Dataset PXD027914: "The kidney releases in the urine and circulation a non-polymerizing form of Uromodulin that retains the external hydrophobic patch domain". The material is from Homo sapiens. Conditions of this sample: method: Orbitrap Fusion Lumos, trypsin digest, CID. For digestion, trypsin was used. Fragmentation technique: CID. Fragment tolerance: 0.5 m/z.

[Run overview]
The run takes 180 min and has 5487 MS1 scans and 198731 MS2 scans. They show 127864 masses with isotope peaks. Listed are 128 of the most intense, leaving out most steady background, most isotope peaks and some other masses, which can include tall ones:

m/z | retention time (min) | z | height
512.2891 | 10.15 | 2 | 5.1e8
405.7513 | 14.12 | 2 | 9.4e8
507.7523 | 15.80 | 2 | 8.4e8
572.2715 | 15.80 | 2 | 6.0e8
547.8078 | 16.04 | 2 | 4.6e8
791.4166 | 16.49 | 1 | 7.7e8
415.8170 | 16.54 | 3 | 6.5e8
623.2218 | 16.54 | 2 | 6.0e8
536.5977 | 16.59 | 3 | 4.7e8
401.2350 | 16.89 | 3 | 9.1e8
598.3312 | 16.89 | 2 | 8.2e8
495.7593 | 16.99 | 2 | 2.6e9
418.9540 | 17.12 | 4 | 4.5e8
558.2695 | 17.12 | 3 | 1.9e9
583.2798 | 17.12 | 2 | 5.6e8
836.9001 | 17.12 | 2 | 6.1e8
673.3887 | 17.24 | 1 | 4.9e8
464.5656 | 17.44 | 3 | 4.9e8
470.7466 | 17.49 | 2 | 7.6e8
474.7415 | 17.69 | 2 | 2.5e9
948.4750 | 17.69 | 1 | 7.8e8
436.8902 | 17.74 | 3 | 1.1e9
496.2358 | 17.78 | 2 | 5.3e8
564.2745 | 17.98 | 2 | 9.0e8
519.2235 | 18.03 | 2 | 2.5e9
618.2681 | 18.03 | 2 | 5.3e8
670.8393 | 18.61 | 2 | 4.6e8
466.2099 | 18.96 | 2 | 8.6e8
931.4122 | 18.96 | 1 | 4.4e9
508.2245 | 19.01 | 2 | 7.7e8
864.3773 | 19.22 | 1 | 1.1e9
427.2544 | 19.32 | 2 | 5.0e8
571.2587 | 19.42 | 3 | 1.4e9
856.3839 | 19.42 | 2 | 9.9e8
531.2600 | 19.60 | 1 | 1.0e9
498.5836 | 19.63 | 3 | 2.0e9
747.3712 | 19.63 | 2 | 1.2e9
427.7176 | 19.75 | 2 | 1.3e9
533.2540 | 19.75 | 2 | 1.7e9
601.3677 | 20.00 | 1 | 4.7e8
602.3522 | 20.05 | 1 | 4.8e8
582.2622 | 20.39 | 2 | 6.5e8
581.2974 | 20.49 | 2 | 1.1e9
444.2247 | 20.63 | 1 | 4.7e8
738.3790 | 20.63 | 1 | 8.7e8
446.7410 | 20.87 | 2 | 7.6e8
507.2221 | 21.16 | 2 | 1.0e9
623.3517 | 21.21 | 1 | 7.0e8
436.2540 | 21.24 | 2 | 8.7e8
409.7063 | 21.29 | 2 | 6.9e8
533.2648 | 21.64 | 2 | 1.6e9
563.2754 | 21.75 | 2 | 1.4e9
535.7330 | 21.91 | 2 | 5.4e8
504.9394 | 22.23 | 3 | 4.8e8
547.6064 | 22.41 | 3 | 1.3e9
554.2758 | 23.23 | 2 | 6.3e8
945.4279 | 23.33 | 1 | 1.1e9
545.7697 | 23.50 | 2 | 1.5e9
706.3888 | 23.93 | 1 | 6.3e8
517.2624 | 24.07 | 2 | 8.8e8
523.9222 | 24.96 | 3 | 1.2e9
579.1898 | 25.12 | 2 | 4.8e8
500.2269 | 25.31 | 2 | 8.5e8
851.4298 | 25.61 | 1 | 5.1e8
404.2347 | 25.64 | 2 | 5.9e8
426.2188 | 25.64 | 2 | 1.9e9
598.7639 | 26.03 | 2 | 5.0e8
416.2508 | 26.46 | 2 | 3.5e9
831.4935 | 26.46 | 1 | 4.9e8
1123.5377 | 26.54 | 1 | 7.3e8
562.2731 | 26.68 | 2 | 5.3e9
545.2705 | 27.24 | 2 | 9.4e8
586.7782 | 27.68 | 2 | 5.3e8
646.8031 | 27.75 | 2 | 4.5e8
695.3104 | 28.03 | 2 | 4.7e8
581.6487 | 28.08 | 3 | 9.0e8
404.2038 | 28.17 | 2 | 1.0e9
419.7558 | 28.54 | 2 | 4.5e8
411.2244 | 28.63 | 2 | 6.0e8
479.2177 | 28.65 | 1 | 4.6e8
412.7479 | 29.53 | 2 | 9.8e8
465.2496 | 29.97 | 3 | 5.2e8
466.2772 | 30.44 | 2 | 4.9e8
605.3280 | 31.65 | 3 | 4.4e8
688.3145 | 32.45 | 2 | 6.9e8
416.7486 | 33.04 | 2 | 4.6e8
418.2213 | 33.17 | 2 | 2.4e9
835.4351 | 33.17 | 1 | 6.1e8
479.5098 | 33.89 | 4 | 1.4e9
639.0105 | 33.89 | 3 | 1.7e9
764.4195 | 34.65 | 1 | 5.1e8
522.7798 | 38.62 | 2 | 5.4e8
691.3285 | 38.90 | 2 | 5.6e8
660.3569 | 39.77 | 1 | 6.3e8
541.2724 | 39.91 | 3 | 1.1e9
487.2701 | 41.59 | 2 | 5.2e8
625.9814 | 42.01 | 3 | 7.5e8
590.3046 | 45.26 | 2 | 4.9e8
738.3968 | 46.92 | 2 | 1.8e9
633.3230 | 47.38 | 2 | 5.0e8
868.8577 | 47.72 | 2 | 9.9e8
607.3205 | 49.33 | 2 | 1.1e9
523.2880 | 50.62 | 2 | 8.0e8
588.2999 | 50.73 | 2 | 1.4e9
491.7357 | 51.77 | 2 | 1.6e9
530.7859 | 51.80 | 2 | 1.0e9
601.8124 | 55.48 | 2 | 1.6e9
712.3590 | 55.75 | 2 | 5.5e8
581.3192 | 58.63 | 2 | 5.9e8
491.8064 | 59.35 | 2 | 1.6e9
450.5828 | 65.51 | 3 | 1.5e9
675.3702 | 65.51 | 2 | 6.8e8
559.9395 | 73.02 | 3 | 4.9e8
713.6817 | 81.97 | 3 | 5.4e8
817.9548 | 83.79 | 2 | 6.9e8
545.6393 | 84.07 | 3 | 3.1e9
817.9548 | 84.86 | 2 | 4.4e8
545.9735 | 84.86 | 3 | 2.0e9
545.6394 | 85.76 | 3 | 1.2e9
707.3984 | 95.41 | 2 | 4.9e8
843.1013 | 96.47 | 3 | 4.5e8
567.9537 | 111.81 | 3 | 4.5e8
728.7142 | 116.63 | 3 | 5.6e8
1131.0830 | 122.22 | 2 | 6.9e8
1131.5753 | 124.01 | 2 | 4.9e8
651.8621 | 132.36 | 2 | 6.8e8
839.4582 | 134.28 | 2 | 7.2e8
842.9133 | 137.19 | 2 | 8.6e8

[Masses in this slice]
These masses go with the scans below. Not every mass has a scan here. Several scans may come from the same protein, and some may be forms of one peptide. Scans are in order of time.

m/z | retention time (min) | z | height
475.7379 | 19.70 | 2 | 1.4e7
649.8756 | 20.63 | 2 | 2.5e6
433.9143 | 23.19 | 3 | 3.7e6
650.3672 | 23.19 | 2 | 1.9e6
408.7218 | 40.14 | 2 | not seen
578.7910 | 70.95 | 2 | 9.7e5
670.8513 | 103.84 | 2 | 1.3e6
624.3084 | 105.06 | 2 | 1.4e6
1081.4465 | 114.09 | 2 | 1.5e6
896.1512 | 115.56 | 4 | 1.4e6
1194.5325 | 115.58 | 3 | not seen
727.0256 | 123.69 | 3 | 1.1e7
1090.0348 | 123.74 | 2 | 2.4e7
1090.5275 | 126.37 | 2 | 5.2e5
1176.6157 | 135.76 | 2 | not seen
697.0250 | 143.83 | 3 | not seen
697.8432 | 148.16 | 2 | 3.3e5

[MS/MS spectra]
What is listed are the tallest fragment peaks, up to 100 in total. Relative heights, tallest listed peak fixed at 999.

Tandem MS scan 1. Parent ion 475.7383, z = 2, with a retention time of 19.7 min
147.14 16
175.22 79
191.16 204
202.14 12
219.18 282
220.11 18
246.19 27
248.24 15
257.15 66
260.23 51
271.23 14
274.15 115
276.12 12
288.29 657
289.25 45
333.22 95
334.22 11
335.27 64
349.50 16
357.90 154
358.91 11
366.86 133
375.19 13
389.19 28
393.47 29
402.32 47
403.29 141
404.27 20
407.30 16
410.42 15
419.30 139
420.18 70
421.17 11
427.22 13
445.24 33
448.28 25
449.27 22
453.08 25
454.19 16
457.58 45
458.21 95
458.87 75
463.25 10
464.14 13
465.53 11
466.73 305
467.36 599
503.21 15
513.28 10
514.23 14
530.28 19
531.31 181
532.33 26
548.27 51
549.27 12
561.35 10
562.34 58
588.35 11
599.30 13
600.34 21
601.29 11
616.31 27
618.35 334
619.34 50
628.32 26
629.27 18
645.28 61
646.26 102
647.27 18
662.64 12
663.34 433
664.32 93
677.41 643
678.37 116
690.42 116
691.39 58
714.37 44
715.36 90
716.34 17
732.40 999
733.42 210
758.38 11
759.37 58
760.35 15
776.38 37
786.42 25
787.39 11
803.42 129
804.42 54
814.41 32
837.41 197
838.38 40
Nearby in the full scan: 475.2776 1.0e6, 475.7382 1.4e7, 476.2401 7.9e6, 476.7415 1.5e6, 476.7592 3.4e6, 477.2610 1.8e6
Call: FANSQDIR
Estimated probability: 99%
Matched peaks: 732.40 y6, 288.29 y2, 663.34 b6, 618.35 y5, 466.73 parent-H2O++, 219.18 b2, 733.42 y6 isotope, 191.16 a2, 531.31 y4, 357.90 y6-H2O++, 403.29 y3, 366.86 y6++, 803.42 y7, 646.26 b6-NH3, 333.22 b3, 664.32 b6 isotope, 715.36 y6-NH3, 175.22 y1, 645.28 b6-H2O, 759.37 b7-NH3, 804.42 y7 isotope, 548.27 b5, 619.34 y5 isotope, 714.37 y6-H2O, 776.38 b7, 532.33 y4 isotope, 786.42 y7-NH3, 600.34 y5-H2O, 404.27 y3 isotope, 647.27 b6-NH3 isotope, 716.34 y6-NH3 isotope, 760.35 b7-NH3 isotope, 549.27 b5 isotope, 787.39 y7-NH3 isotope, 601.29 y5-H2O isotope

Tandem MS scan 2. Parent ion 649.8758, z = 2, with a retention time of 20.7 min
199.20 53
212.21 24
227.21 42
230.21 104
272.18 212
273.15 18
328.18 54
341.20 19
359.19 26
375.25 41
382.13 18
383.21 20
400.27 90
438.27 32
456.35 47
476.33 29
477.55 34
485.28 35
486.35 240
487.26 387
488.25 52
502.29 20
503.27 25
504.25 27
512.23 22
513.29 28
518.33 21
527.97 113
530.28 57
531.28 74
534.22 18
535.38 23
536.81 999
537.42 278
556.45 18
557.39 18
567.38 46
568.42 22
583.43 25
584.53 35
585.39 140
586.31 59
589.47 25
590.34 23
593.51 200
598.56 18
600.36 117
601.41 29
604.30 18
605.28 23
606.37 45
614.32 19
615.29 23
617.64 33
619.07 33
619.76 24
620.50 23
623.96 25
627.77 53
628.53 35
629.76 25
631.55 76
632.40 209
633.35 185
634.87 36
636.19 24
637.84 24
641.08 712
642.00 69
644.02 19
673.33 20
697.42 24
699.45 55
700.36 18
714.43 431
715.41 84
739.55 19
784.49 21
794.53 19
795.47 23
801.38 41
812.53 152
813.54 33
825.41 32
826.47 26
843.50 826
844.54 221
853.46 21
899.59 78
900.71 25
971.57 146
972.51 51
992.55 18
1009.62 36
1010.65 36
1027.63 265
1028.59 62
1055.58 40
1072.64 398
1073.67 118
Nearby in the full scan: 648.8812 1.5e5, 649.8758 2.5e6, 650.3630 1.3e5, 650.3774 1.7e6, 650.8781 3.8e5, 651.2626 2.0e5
Call: IITKENISQPR
Estimated probability: 99%
Matched peaks: 536.81 y9++, 843.50 y7, 641.08 parent-H2O++, 714.43 y6, 1072.64 y9, 487.26 y4, 1027.63 b9, 486.35 y8++, 844.54 y7 isotope, 272.18 y2, 593.51 y10++, 812.53 b7, 971.57 y8, 585.39 b5, 1073.67 y9 isotope, 600.36 y5, 527.97 y9-H2O++, 400.27 y3, 715.41 y6 isotope, 899.59 b8, 1028.59 b9 isotope, 586.31 b5 isotope, 699.45 b6, 328.18 b3, 199.20 a2, 488.25 y4 isotope, 972.51 y8 isotope, 456.35 b4, 567.38 b5-H2O, 227.21 b2, 1055.58 y9-NH3, 1009.62 b9-H2O, 813.54 b7 isotope, 438.27 b4-H2O, 825.41 y7-H2O, 601.41 y5 isotope, 900.71 b8 isotope, 583.43 y5-NH3, 697.42 y6-NH3, 795.47 b7-NH3, 784.49 a7, 794.53 b7-H2O, 700.36 b6 isotope

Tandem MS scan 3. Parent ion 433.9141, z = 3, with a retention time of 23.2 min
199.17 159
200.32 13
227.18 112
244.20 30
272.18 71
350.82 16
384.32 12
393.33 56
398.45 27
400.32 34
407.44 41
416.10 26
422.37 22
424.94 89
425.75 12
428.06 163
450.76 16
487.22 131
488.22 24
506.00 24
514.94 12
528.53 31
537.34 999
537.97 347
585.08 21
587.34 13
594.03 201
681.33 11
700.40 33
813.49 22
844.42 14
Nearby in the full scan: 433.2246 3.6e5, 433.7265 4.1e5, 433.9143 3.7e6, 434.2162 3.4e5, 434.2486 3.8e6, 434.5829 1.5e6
Compared with scan 2, the neutral mass is about 0.98 Da heavier. The peaks in common include that scan's b2, y2 and y3.
Call: IITKEN[Deamidated]ISQPR
Estimated probability: 98%
Matched peaks: 537.34 y9++, 594.03 y10++, 428.06 parent-H2O+++, 199.17 a2, 487.22 y4 or y8++, 227.18 b2, 272.18 y2, 407.44 b7++, 400.32 y3, 700.40 b6, 244.20 y4++, 398.45 b7-H2O++, 506.00 b9-H2O++, 813.49 b7, 844.42 y7

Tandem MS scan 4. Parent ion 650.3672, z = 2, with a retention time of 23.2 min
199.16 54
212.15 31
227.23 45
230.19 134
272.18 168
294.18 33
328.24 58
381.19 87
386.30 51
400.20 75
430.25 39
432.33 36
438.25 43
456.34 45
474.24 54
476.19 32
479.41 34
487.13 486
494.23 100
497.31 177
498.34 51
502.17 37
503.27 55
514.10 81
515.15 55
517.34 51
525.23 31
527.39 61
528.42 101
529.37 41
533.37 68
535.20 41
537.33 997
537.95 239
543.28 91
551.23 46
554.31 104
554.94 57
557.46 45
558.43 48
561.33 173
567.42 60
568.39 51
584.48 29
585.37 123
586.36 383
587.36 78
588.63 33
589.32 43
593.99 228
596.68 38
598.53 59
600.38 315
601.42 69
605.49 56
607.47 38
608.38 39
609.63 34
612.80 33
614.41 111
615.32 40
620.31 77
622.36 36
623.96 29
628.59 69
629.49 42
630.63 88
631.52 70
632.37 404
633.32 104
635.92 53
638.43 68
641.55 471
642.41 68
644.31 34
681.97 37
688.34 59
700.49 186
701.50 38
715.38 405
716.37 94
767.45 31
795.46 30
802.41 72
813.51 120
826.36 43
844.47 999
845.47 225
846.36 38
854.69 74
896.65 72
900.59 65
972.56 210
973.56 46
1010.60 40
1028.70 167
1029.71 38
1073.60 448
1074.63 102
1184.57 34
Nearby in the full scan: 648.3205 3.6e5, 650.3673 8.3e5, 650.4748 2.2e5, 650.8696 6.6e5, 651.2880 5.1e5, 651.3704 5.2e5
Same neutral mass as scan 3, at another charge and at about the same time. Shared peaks include that scan's b2, b6, b7, y2, y3, y7, y9++ and y10++.
Call: IITKEN[Deamidated]ISQPR
Estimated probability: 99%
Matched peaks: 844.47 y7, 537.33 y9++, 487.13 y8++ or y4, 641.55 parent-H2O++, 1073.60 y9, 715.38 y6, 600.38 y5, 593.99 y10++, 845.47 y7 isotope, 972.56 y8, 700.49 b6, 272.18 y2, 1028.70 b9, 585.37 b5, 813.51 b7, 1074.63 y9 isotope, 528.42 y9-H2O++, 716.37 y6 isotope, 400.20 y3, 601.42 y5 isotope, 900.59 b8, 567.42 b5-H2O, 328.24 b3, 199.16 a2, 973.56 y8 isotope, 227.23 b2, 456.34 b4, 826.36 y7-H2O, 438.25 b4-H2O, 1010.60 b9-H2O, 1029.71 b9 isotope, 701.50 b6 isotope, 795.46 b7-H2O

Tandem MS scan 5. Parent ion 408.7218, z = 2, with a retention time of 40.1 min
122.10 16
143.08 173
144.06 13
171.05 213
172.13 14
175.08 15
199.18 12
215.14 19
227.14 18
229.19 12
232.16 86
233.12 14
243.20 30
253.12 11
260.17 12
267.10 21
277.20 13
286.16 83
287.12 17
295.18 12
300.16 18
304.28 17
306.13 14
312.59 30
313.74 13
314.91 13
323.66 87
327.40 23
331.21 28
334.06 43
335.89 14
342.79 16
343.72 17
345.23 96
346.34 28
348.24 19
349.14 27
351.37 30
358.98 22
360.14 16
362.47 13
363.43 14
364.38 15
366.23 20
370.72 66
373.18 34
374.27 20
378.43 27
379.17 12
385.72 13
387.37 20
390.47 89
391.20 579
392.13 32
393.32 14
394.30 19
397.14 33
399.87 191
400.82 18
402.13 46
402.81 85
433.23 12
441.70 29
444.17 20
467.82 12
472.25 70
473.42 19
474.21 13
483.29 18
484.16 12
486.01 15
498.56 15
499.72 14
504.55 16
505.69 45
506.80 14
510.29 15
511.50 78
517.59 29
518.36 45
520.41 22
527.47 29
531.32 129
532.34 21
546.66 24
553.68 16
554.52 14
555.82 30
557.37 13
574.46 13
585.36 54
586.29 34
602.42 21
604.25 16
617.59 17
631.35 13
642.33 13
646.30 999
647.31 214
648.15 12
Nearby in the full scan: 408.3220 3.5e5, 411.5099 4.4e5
Call: AVDWIGR
Estimated probability: 98%
Matched peaks: 646.30 y5, 647.31 y5 isotope, 171.05 b2, 399.87 parent-H2O++, 143.08 a2, 531.32 y4, 345.23 y3, 323.66 y5++, 232.16 y2, 286.16 b3, 472.25 b4, 585.36 b5, 373.18 y6++, 532.34 y4 isotope, 473.42 b4 isotope

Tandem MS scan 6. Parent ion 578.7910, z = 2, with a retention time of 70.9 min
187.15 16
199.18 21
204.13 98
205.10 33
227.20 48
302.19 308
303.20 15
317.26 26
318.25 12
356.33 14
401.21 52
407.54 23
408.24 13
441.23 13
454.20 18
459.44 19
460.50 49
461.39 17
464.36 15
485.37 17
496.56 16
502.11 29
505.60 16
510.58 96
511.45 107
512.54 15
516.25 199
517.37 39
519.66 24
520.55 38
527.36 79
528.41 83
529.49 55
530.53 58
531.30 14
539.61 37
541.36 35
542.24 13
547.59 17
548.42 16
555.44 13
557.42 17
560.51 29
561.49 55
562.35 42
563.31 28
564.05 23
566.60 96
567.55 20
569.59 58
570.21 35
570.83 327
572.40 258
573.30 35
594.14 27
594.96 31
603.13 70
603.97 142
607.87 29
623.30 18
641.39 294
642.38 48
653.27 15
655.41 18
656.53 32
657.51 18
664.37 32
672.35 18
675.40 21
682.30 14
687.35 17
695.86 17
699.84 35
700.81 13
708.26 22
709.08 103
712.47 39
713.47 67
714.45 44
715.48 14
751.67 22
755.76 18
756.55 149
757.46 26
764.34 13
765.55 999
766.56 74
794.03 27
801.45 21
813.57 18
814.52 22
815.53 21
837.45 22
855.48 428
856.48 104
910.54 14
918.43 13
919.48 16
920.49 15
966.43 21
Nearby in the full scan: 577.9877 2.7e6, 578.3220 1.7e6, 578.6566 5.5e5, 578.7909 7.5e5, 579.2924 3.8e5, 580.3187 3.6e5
Call: LIEEGVDVPEG
Estimated probability: 99%
Matched peaks: 855.48 b8, 302.19 y3, 641.39 b6, 516.25 y5, 756.55 b7, 856.48 b8 isotope, 401.21 y4, 642.38 b6 isotope, 227.20 b2, 517.37 y5 isotope, 205.10 y2, 757.46 b7 isotope, 837.45 b8-H2O, 199.18 a2, 801.45 y8

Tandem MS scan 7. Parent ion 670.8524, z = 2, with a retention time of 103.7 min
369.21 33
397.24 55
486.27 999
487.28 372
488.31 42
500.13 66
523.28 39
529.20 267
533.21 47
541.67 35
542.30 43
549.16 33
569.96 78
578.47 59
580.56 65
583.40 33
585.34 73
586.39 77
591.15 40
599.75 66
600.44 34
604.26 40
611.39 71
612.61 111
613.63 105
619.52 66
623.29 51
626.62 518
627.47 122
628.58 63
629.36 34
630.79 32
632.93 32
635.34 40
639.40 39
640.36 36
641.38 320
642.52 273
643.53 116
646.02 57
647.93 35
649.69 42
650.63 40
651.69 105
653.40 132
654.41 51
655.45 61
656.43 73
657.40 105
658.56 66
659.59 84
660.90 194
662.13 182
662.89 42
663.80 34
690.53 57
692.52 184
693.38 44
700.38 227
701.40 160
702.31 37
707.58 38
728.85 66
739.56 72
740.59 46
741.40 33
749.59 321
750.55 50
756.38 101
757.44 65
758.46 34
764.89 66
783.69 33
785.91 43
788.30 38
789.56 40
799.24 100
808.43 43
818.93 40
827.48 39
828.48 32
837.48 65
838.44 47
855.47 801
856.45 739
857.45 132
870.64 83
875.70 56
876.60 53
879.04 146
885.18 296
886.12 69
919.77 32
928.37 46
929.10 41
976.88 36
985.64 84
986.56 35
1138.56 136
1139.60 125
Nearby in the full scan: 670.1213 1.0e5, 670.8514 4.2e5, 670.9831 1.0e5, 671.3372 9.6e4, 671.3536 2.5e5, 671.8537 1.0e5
Against scan 6, this peptide measures about 184.12 Da heavier. Recurring here: scan 6's b6, b7 and b8. Shifted by that mass: that scan's y3 to 486.27 (y5 here), y4 to 585.34 (y6 here), y5 to 700.38 (y7 here), y8 to 985.64 (y10 here).
Call: LIEEGVDVPEGLA
Estimated probability: 99%
Matched peaks: 486.27 y5, 855.47 b8, 856.45 y9, 487.28 y5 isotope, 641.38 b6, 700.38 y7, 1138.56 b11, 857.45 y9 isotope, 756.38 b7, 985.64 y10, 585.34 y6, 837.48 b8-H2O, 542.30 b5, 986.56 y10 isotope

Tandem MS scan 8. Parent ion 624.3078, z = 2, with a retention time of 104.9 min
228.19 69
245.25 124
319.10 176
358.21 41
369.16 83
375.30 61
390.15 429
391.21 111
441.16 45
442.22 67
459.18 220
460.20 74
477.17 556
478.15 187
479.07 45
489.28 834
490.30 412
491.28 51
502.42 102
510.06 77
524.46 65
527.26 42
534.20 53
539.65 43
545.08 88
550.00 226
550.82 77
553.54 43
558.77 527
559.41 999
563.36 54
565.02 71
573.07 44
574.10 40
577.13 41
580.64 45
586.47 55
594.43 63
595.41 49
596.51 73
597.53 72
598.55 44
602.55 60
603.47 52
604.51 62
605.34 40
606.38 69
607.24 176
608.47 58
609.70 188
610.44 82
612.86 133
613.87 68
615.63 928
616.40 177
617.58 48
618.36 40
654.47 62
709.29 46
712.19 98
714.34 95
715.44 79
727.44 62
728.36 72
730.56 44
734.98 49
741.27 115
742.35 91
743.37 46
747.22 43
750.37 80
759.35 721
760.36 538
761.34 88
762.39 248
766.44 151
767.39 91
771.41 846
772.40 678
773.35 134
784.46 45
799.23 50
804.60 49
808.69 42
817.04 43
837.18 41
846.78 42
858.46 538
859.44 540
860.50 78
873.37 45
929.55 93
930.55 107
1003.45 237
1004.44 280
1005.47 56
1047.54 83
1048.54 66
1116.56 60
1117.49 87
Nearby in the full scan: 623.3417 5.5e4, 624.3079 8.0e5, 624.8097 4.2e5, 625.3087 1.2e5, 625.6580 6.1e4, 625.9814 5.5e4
Call: SC[Carbamidomethyl]AASGPQPFLL
Estimated probability: 99%
Matched peaks: 615.63 parent-H2O++, 771.41 y7, 489.28 y4, 759.35 b8, 477.17 b5, 858.46 y8, 390.15 b4, 1003.45 b10, 459.18 b5-H2O, 478.15 b5 isotope, 319.10 b3, 245.25 y2, 741.27 b8-H2O, 391.21 b4 isotope, 714.34 y6, 929.55 y9, 460.20 b5-H2O isotope, 1116.56 b11, 534.20 b6

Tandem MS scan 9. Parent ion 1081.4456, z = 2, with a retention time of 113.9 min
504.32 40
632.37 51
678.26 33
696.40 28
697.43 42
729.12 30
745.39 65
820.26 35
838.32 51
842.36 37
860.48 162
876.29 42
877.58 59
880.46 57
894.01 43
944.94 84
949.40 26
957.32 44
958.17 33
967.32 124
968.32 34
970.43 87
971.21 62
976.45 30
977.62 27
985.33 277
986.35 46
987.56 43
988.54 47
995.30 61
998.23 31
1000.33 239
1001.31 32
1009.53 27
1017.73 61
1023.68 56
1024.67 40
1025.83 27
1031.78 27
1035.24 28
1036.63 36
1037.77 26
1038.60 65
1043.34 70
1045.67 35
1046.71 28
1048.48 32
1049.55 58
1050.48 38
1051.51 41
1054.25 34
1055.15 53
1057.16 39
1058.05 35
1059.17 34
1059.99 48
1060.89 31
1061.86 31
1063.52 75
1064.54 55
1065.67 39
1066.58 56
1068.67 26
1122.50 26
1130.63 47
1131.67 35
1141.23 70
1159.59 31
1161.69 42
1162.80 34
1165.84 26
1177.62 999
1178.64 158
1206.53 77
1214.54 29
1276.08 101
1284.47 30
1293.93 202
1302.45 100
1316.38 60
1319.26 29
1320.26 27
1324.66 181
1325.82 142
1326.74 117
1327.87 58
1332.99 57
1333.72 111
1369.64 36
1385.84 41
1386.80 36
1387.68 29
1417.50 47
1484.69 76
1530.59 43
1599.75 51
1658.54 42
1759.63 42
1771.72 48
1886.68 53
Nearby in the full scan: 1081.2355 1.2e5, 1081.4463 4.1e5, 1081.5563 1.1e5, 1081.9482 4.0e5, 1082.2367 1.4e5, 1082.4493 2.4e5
Call: SWEC[Carbamidomethyl]DC[Carbamidomethyl]FPGYDLQLDEK
Estimated probability: 99%
Matched peaks: 1177.62 y10, 985.33 b7, 1324.66 y11, 860.48 y7, 1178.64 y10 isotope, 1325.82 y11 isotope, 967.32 b7-H2O, 1302.45 b10, 944.94 y15++, 1484.69 y12, 1063.52 y9-NH3, 745.39 y6, 1064.54 y9-NH3 isotope, 1886.68 b15, 838.32 b6, 1599.75 y13, 632.37 y5, 1771.72 b14, 1417.50 b11, 986.35 b7 isotope, 957.32 a7, 1530.59 b12, 1658.54 b13, 504.32 y4, 820.26 b6-H2O, 678.26 b5, 1159.59 y10-H2O, 1284.47 b10-H2O

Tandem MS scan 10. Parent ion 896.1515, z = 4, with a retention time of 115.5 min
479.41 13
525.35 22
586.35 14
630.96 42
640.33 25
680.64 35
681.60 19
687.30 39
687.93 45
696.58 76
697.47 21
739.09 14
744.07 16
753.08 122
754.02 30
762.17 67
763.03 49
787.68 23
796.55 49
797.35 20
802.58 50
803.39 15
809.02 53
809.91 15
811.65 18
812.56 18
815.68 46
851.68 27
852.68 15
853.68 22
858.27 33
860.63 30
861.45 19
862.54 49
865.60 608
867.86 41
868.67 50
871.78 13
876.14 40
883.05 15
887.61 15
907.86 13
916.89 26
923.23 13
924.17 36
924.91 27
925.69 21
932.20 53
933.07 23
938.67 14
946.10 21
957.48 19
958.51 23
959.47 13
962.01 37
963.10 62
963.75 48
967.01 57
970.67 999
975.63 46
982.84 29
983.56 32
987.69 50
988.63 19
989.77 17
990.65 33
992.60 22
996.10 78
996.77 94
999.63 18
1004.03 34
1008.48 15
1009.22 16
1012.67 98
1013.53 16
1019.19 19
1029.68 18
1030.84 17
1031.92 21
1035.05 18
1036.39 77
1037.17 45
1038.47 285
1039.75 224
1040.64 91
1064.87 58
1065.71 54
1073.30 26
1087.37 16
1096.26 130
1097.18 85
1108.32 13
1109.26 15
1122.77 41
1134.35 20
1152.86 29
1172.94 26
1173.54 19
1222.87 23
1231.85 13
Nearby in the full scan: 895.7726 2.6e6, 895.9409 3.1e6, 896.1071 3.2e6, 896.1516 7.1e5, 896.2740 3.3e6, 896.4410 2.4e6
Call: HM[Oxidation]HFDGTDYGTLLSQQMGM[Oxidation]VYALDHDPVENK
Estimated probability: 80%
Also possible: HM[Oxidation]HFDGTDYGTLLSQQM[Oxidation]GMVYALDHDPVENK [10%]
The doubt is over which residue is modified.
Matched peaks under the best match: 1039.75 y18++, 1096.26 y19++, 753.08 b13++

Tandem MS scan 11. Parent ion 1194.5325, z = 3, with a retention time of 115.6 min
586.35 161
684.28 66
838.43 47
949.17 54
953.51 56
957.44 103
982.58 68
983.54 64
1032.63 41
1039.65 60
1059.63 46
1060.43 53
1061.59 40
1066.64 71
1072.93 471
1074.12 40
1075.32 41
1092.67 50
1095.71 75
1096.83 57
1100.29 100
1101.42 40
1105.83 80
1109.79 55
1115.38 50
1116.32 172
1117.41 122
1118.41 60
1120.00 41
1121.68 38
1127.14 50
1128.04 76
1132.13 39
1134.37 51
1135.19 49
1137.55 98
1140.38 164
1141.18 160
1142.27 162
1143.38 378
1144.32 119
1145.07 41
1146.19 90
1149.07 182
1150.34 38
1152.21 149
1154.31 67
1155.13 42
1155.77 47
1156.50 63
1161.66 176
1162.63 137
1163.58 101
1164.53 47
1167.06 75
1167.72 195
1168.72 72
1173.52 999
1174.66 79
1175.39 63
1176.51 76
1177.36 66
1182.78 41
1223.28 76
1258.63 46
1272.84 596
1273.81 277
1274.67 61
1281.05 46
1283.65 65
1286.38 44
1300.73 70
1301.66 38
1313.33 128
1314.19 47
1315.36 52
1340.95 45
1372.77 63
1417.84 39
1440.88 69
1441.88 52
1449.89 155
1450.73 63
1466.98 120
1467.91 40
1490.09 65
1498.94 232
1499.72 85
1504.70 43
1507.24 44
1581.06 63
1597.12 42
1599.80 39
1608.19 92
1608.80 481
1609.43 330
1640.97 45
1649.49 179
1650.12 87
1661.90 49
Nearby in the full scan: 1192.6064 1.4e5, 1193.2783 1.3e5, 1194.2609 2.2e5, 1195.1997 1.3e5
Call: HM[Oxidation]HFDGTDYGTLLSQQM[Oxidation]GMVYALDHDPVENK
Estimated probability: 60%
Also possible: HM[Oxidation]HFDGTDYGTLLSQQMGM[Oxidation]VYALDHDPVENK [40%]
The doubt is over which residue is modified.
Matched peaks under the best match: 1498.94 b26++ or y27-NH3++, 1149.07 y30+++, 1649.49 y29++, 586.35 y5, 1449.89 y26++, 1313.33 y23++, 957.44 b8, 1137.55 y10, 1146.19 b30+++, 1066.64 y9, 1300.73 y11, 1372.77 b24++, 1039.65 y18++, 953.51 y8, 838.43 y7, 1258.63 b22++, 1507.24 y27++, 1504.70 b13, 1301.66 y11 isotope

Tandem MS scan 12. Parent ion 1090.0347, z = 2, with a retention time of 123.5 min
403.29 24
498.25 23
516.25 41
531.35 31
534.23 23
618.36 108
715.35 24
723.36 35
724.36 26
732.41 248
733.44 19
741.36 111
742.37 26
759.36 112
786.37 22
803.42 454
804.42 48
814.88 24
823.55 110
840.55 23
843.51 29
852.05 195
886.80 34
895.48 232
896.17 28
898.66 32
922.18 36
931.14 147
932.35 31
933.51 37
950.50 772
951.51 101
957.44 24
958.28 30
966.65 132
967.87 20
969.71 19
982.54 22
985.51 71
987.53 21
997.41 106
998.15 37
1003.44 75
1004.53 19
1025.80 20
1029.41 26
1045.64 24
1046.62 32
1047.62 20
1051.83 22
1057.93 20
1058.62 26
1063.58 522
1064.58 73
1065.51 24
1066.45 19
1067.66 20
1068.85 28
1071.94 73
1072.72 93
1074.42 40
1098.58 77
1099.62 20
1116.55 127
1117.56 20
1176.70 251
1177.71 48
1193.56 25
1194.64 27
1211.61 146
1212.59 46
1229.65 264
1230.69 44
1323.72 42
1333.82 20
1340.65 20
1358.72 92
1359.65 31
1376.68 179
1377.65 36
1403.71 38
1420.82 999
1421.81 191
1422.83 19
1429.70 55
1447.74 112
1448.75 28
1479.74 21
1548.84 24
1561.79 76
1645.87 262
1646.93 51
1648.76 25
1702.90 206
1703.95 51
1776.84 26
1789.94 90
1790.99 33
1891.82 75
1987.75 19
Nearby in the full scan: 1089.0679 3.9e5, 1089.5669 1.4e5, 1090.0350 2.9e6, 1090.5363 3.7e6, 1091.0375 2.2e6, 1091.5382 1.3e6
Compared with scan 8, the neutral mass is about 931.45 Da heavier. Recurring here: scan 8's b6, b8, b10 and b11. Moved by the same mass: scan 8's y2 to 1176.70 (y10 here), y4 to 1420.82 (y12 here), y6 to 1645.87 (y14 here), y7 to 1702.90 (y15 here), y8 to 1789.94 (y16 here).
Call: SC[Carbamidomethyl]AASGPQPFLLFANSQDIR
Estimated probability: 99%
Matched peaks: 1420.82 y12, 950.50 y8, 1063.58 y9, 803.42 y7, 1229.65 b12, 1645.87 y14, 1176.70 y10, 732.41 y6, 895.48 y16++, 1702.90 y15, 852.05 y15++, 1421.81 y12 isotope, 1376.68 b13, 931.14 y17++, 1211.61 b12-H2O, 966.65 y18++, 1116.55 b11, 759.36 b8, 1447.74 b14, 741.36 b8-H2O, 823.55 y14++, 618.36 y5, 951.51 y8 isotope, 1358.72 b13-H2O, 1789.94 y16, 1098.58 b11-H2O, 1561.79 b15, 1003.44 b10, 1891.82 b18, 1064.58 y9 isotope, 985.51 b10-H2O, 1429.70 b14-H2O, 1646.93 y14 isotope, 1703.95 y15 isotope, 1177.71 y10 isotope, 804.42 y7 isotope, 1230.69 b12 isotope, 1323.72 y11, 516.25 b6-H2O, 1403.71 y12-NH3, 933.51 y8-NH3, 1377.65 b13 isotope, 1790.99 y16 isotope, 531.35 y4, 1448.75 b14 isotope, 1776.84 b17, 1648.76 b16, 715.35 y6-NH3, 1045.64 y9-H2O, 1548.84 y13, 403.29 y3, 534.23 b6, 786.37 y7-NH3, 1117.56 b11 isotope, 733.44 y6 isotope, 1004.53 b10 isotope

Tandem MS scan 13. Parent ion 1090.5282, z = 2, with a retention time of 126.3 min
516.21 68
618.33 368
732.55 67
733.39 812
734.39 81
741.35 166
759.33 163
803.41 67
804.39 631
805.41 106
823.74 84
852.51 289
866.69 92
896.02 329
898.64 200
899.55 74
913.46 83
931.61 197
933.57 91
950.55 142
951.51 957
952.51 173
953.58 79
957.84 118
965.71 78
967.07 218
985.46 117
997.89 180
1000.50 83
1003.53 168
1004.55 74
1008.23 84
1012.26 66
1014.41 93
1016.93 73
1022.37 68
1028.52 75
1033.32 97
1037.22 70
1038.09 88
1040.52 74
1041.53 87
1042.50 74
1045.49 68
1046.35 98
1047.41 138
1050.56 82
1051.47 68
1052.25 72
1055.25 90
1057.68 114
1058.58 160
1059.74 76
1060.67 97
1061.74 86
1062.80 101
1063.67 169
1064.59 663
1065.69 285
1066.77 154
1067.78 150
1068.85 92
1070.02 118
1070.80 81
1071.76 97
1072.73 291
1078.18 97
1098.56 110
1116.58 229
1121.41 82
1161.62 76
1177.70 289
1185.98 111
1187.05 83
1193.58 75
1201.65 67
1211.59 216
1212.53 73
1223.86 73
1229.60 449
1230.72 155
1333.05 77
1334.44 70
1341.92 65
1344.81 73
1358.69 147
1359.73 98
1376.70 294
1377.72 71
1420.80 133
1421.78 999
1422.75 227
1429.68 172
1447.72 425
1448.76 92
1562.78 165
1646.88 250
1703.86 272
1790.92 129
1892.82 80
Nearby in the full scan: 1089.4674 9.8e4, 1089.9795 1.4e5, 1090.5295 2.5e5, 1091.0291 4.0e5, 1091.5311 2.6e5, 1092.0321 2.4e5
Relative to scan 12, the neutral mass is about 0.99 Da heavier. Shared peaks include scan 12's b11, b12, b13, b14, y5, y15++, y17++ and y18++.
Call: SC[Carbamidomethyl]AASGPQPFLLFAN[Deamidated]SQDIR
Estimated probability: 98%
Matched peaks: 1421.78 y12, 951.51 y8, 733.39 y6, 1064.59 y9, 804.39 y7, 1229.60 b12, 1447.72 b14, 618.33 y5, 896.02 y16++, 1376.70 b13, 1177.70 y10, 852.51 y15++, 1065.69 y9 isotope, 1703.86 y15, 1646.88 y14, 1116.58 b11, 1422.75 y12 isotope, 967.07 y18++, 1211.59 b12-H2O, 931.61 y17++, 952.51 y8 isotope, 1429.68 b14-H2O, 1003.53 b10, 741.35 b8-H2O, 1562.78 b15, 759.33 b8, 1230.72 b12 isotope, 1358.69 b13-H2O, 1790.92 y16, 985.46 b10-H2O, 1098.56 b11-H2O, 805.41 y7 isotope, 1359.73 b13-H2O isotope, 1448.76 b14 isotope, 734.39 y6 isotope, 1892.82 b18, 1004.55 b10 isotope, 1377.72 b13 isotope, 516.21 b6-H2O, 1201.65 a12

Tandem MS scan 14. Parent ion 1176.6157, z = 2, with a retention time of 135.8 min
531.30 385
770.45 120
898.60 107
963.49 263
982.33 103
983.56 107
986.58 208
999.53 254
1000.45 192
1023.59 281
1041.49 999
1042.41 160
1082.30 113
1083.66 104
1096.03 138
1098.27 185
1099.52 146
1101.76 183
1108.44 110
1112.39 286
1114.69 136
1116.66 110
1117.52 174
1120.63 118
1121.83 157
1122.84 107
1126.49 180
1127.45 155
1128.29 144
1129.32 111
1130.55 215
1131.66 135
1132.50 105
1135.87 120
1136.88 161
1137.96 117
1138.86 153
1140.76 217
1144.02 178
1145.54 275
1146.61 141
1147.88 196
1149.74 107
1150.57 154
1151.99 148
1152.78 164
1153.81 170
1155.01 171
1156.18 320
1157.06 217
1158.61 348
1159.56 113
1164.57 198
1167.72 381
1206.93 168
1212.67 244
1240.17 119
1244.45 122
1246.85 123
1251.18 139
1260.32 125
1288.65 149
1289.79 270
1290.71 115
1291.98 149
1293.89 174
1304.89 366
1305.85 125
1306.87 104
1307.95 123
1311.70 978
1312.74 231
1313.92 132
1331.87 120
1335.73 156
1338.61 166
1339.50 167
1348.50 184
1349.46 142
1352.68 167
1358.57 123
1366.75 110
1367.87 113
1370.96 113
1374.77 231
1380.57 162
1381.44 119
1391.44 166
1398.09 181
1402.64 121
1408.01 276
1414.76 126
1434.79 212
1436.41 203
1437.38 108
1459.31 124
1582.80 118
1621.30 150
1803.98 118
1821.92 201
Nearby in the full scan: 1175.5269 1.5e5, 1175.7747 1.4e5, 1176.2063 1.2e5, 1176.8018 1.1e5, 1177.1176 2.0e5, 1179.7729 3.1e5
Call: ERLIEEGVDVPEGLAVDWIGR
Estimated probability: 90%
Matched peaks: 1041.49 b9, 1311.70 y12, 531.30 y4, 1167.72 parent-H2O++, 1023.59 b9-H2O, 1212.67 y11, 1312.74 y12 isotope, 986.58 y9, 1821.92 b17, 1042.41 b9 isotope, 770.45 b6, 1803.98 b17-H2O, 1582.80 y15, 1367.87 b12 isotope, 1366.75 b12

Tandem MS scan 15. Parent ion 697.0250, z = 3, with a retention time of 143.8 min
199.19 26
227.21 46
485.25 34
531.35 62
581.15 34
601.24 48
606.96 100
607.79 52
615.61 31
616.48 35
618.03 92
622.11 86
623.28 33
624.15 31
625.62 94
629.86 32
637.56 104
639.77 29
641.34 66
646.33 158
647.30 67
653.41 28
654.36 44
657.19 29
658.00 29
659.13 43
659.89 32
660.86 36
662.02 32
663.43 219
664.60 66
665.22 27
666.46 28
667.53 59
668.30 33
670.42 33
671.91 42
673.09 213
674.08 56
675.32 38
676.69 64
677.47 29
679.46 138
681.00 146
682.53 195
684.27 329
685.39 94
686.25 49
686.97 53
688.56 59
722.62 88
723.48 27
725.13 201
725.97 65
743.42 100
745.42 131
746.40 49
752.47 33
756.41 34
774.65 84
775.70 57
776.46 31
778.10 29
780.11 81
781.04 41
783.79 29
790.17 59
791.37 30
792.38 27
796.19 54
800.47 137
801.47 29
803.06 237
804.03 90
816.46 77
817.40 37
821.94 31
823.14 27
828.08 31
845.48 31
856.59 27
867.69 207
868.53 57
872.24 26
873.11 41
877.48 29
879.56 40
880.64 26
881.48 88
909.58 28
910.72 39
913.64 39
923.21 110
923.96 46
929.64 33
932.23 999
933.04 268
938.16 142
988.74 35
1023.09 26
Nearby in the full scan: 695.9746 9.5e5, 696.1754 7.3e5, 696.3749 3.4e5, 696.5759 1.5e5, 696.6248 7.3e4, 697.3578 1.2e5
Call: LIEEGVDVPEGLAVDWIGR with a sodium ion in place of a proton (+21.982 Da); the site is not settled
Estimated probability: 90%
Matched peaks: 932.23 y17++, 803.06 y15++, 673.09 b13++, 867.69 y16++, 725.13 y13++, 646.33 y5, 745.42 y6, 637.56 b12++, 606.96 y11++, 722.62 b14++, 774.65 y14++, 780.11 b15++, 816.46 y7, 647.30 y5 isotope, 641.34 b6, 531.35 y4, 746.40 y6 isotope, 227.21 b2, 817.40 y7 isotope, 485.25 b4, 877.48 b8, 199.19 a2

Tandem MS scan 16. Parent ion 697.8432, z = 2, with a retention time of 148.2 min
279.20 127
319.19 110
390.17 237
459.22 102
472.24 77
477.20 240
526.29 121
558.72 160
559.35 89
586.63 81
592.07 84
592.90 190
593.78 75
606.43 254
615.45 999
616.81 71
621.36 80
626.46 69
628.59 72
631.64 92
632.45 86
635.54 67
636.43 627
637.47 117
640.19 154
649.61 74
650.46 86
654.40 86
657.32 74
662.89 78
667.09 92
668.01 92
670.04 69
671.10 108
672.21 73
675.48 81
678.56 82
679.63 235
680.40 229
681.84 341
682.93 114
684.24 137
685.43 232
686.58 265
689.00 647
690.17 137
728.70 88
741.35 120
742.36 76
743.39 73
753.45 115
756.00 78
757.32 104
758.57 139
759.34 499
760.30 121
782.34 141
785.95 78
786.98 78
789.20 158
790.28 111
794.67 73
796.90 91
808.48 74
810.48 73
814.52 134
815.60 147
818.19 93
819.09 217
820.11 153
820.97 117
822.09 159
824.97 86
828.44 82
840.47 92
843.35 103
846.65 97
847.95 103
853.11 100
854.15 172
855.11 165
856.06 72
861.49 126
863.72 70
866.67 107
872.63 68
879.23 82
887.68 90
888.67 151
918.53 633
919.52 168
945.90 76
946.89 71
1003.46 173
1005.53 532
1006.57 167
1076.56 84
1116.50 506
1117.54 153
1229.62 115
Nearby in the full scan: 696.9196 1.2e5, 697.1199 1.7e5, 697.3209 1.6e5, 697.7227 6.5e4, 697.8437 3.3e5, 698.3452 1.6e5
Relative to scan 8, this peptide measures about 147.07 Da heavier. Shared peaks include that scan's b3, b4, b5, b8, b10 and b11. Moved by the same mass: scan 8's y4 to 636.43 (y5 here), y6 to 861.49 (y7 here), y7 to 918.53 (y8 here), y8 to 1005.53 (y9 here), y9 to 1076.56 (y10 here).
Call: SC[Carbamidomethyl]AASGPQPFLLF
Estimated probability: 99%
Matched peaks: 689.00 parent-H2O++, 918.53 y8, 636.43 y5, 1005.53 y9, 1116.50 b11, 759.34 b8, 477.20 b5, 390.17 b4, 1003.46 b10, 919.52 y8 isotope, 1006.57 y9 isotope, 1117.54 b11 isotope, 279.20 y2, 861.49 y7, 760.30 b8 isotope, 741.35 b8-H2O, 637.47 y5 isotope, 1229.62 b12, 319.19 b3, 459.22 b5-H2O, 1076.56 y10

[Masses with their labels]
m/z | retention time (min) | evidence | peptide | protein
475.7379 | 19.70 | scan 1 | FANSQDIR | EGF
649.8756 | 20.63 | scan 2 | IITKENISQPR | EGF
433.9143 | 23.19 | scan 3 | IITKEN[Deamidated]ISQPR | EGF
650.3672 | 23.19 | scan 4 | IITKEN[Deamidated]ISQPR | EGF
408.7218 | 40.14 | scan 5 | AVDWIGR | EGF
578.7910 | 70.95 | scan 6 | LIEEGVDVPEG | EGF
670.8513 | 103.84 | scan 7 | LIEEGVDVPEGLA | EGF
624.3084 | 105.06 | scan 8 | SC[Carbamidomethyl]AASGPQPFLL | EGF
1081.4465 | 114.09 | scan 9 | SWEC[Carbamidomethyl]DC[Carbamidomethyl]FPGYDLQLDEK | EGF
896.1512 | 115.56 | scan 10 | HM[Oxidation]HFDGTDYGTLLSQQMGM[Oxidation]VYALDHDPVENK (site uncertain) | EGF
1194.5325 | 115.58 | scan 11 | HM[Oxidation]HFDGTDYGTLLSQQM[Oxidation]GMVYALDHDPVENK (site uncertain) | EGF
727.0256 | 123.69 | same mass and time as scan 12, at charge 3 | SC[Carbamidomethyl]AASGPQPFLLFANSQDIR | EGF
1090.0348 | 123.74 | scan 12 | SC[Carbamidomethyl]AASGPQPFLLFANSQDIR | EGF
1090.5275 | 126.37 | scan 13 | SC[Carbamidomethyl]AASGPQPFLLFAN[Deamidated]SQDIR | EGF
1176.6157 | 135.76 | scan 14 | ERLIEEGVDVPEGLAVDWIGR | EGF
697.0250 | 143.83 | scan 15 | LIEEGVDVPEGLAVDWIGR plus a sodium ion in place of a proton (+21.982 Da), site not determined | EGF
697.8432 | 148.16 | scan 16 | SC[Carbamidomethyl]AASGPQPFLLF | EGF

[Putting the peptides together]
- Scans 1, 2, 3, 4, 5, 6, 7, 8, 9, 10, 11, 12, 13, 14, 15 and 16: 12 peptides of Pro-epidermal growth factor (EGF, P01133). These scans cover residues 458-525, 547-567 and 591-601 of its 1207 residues.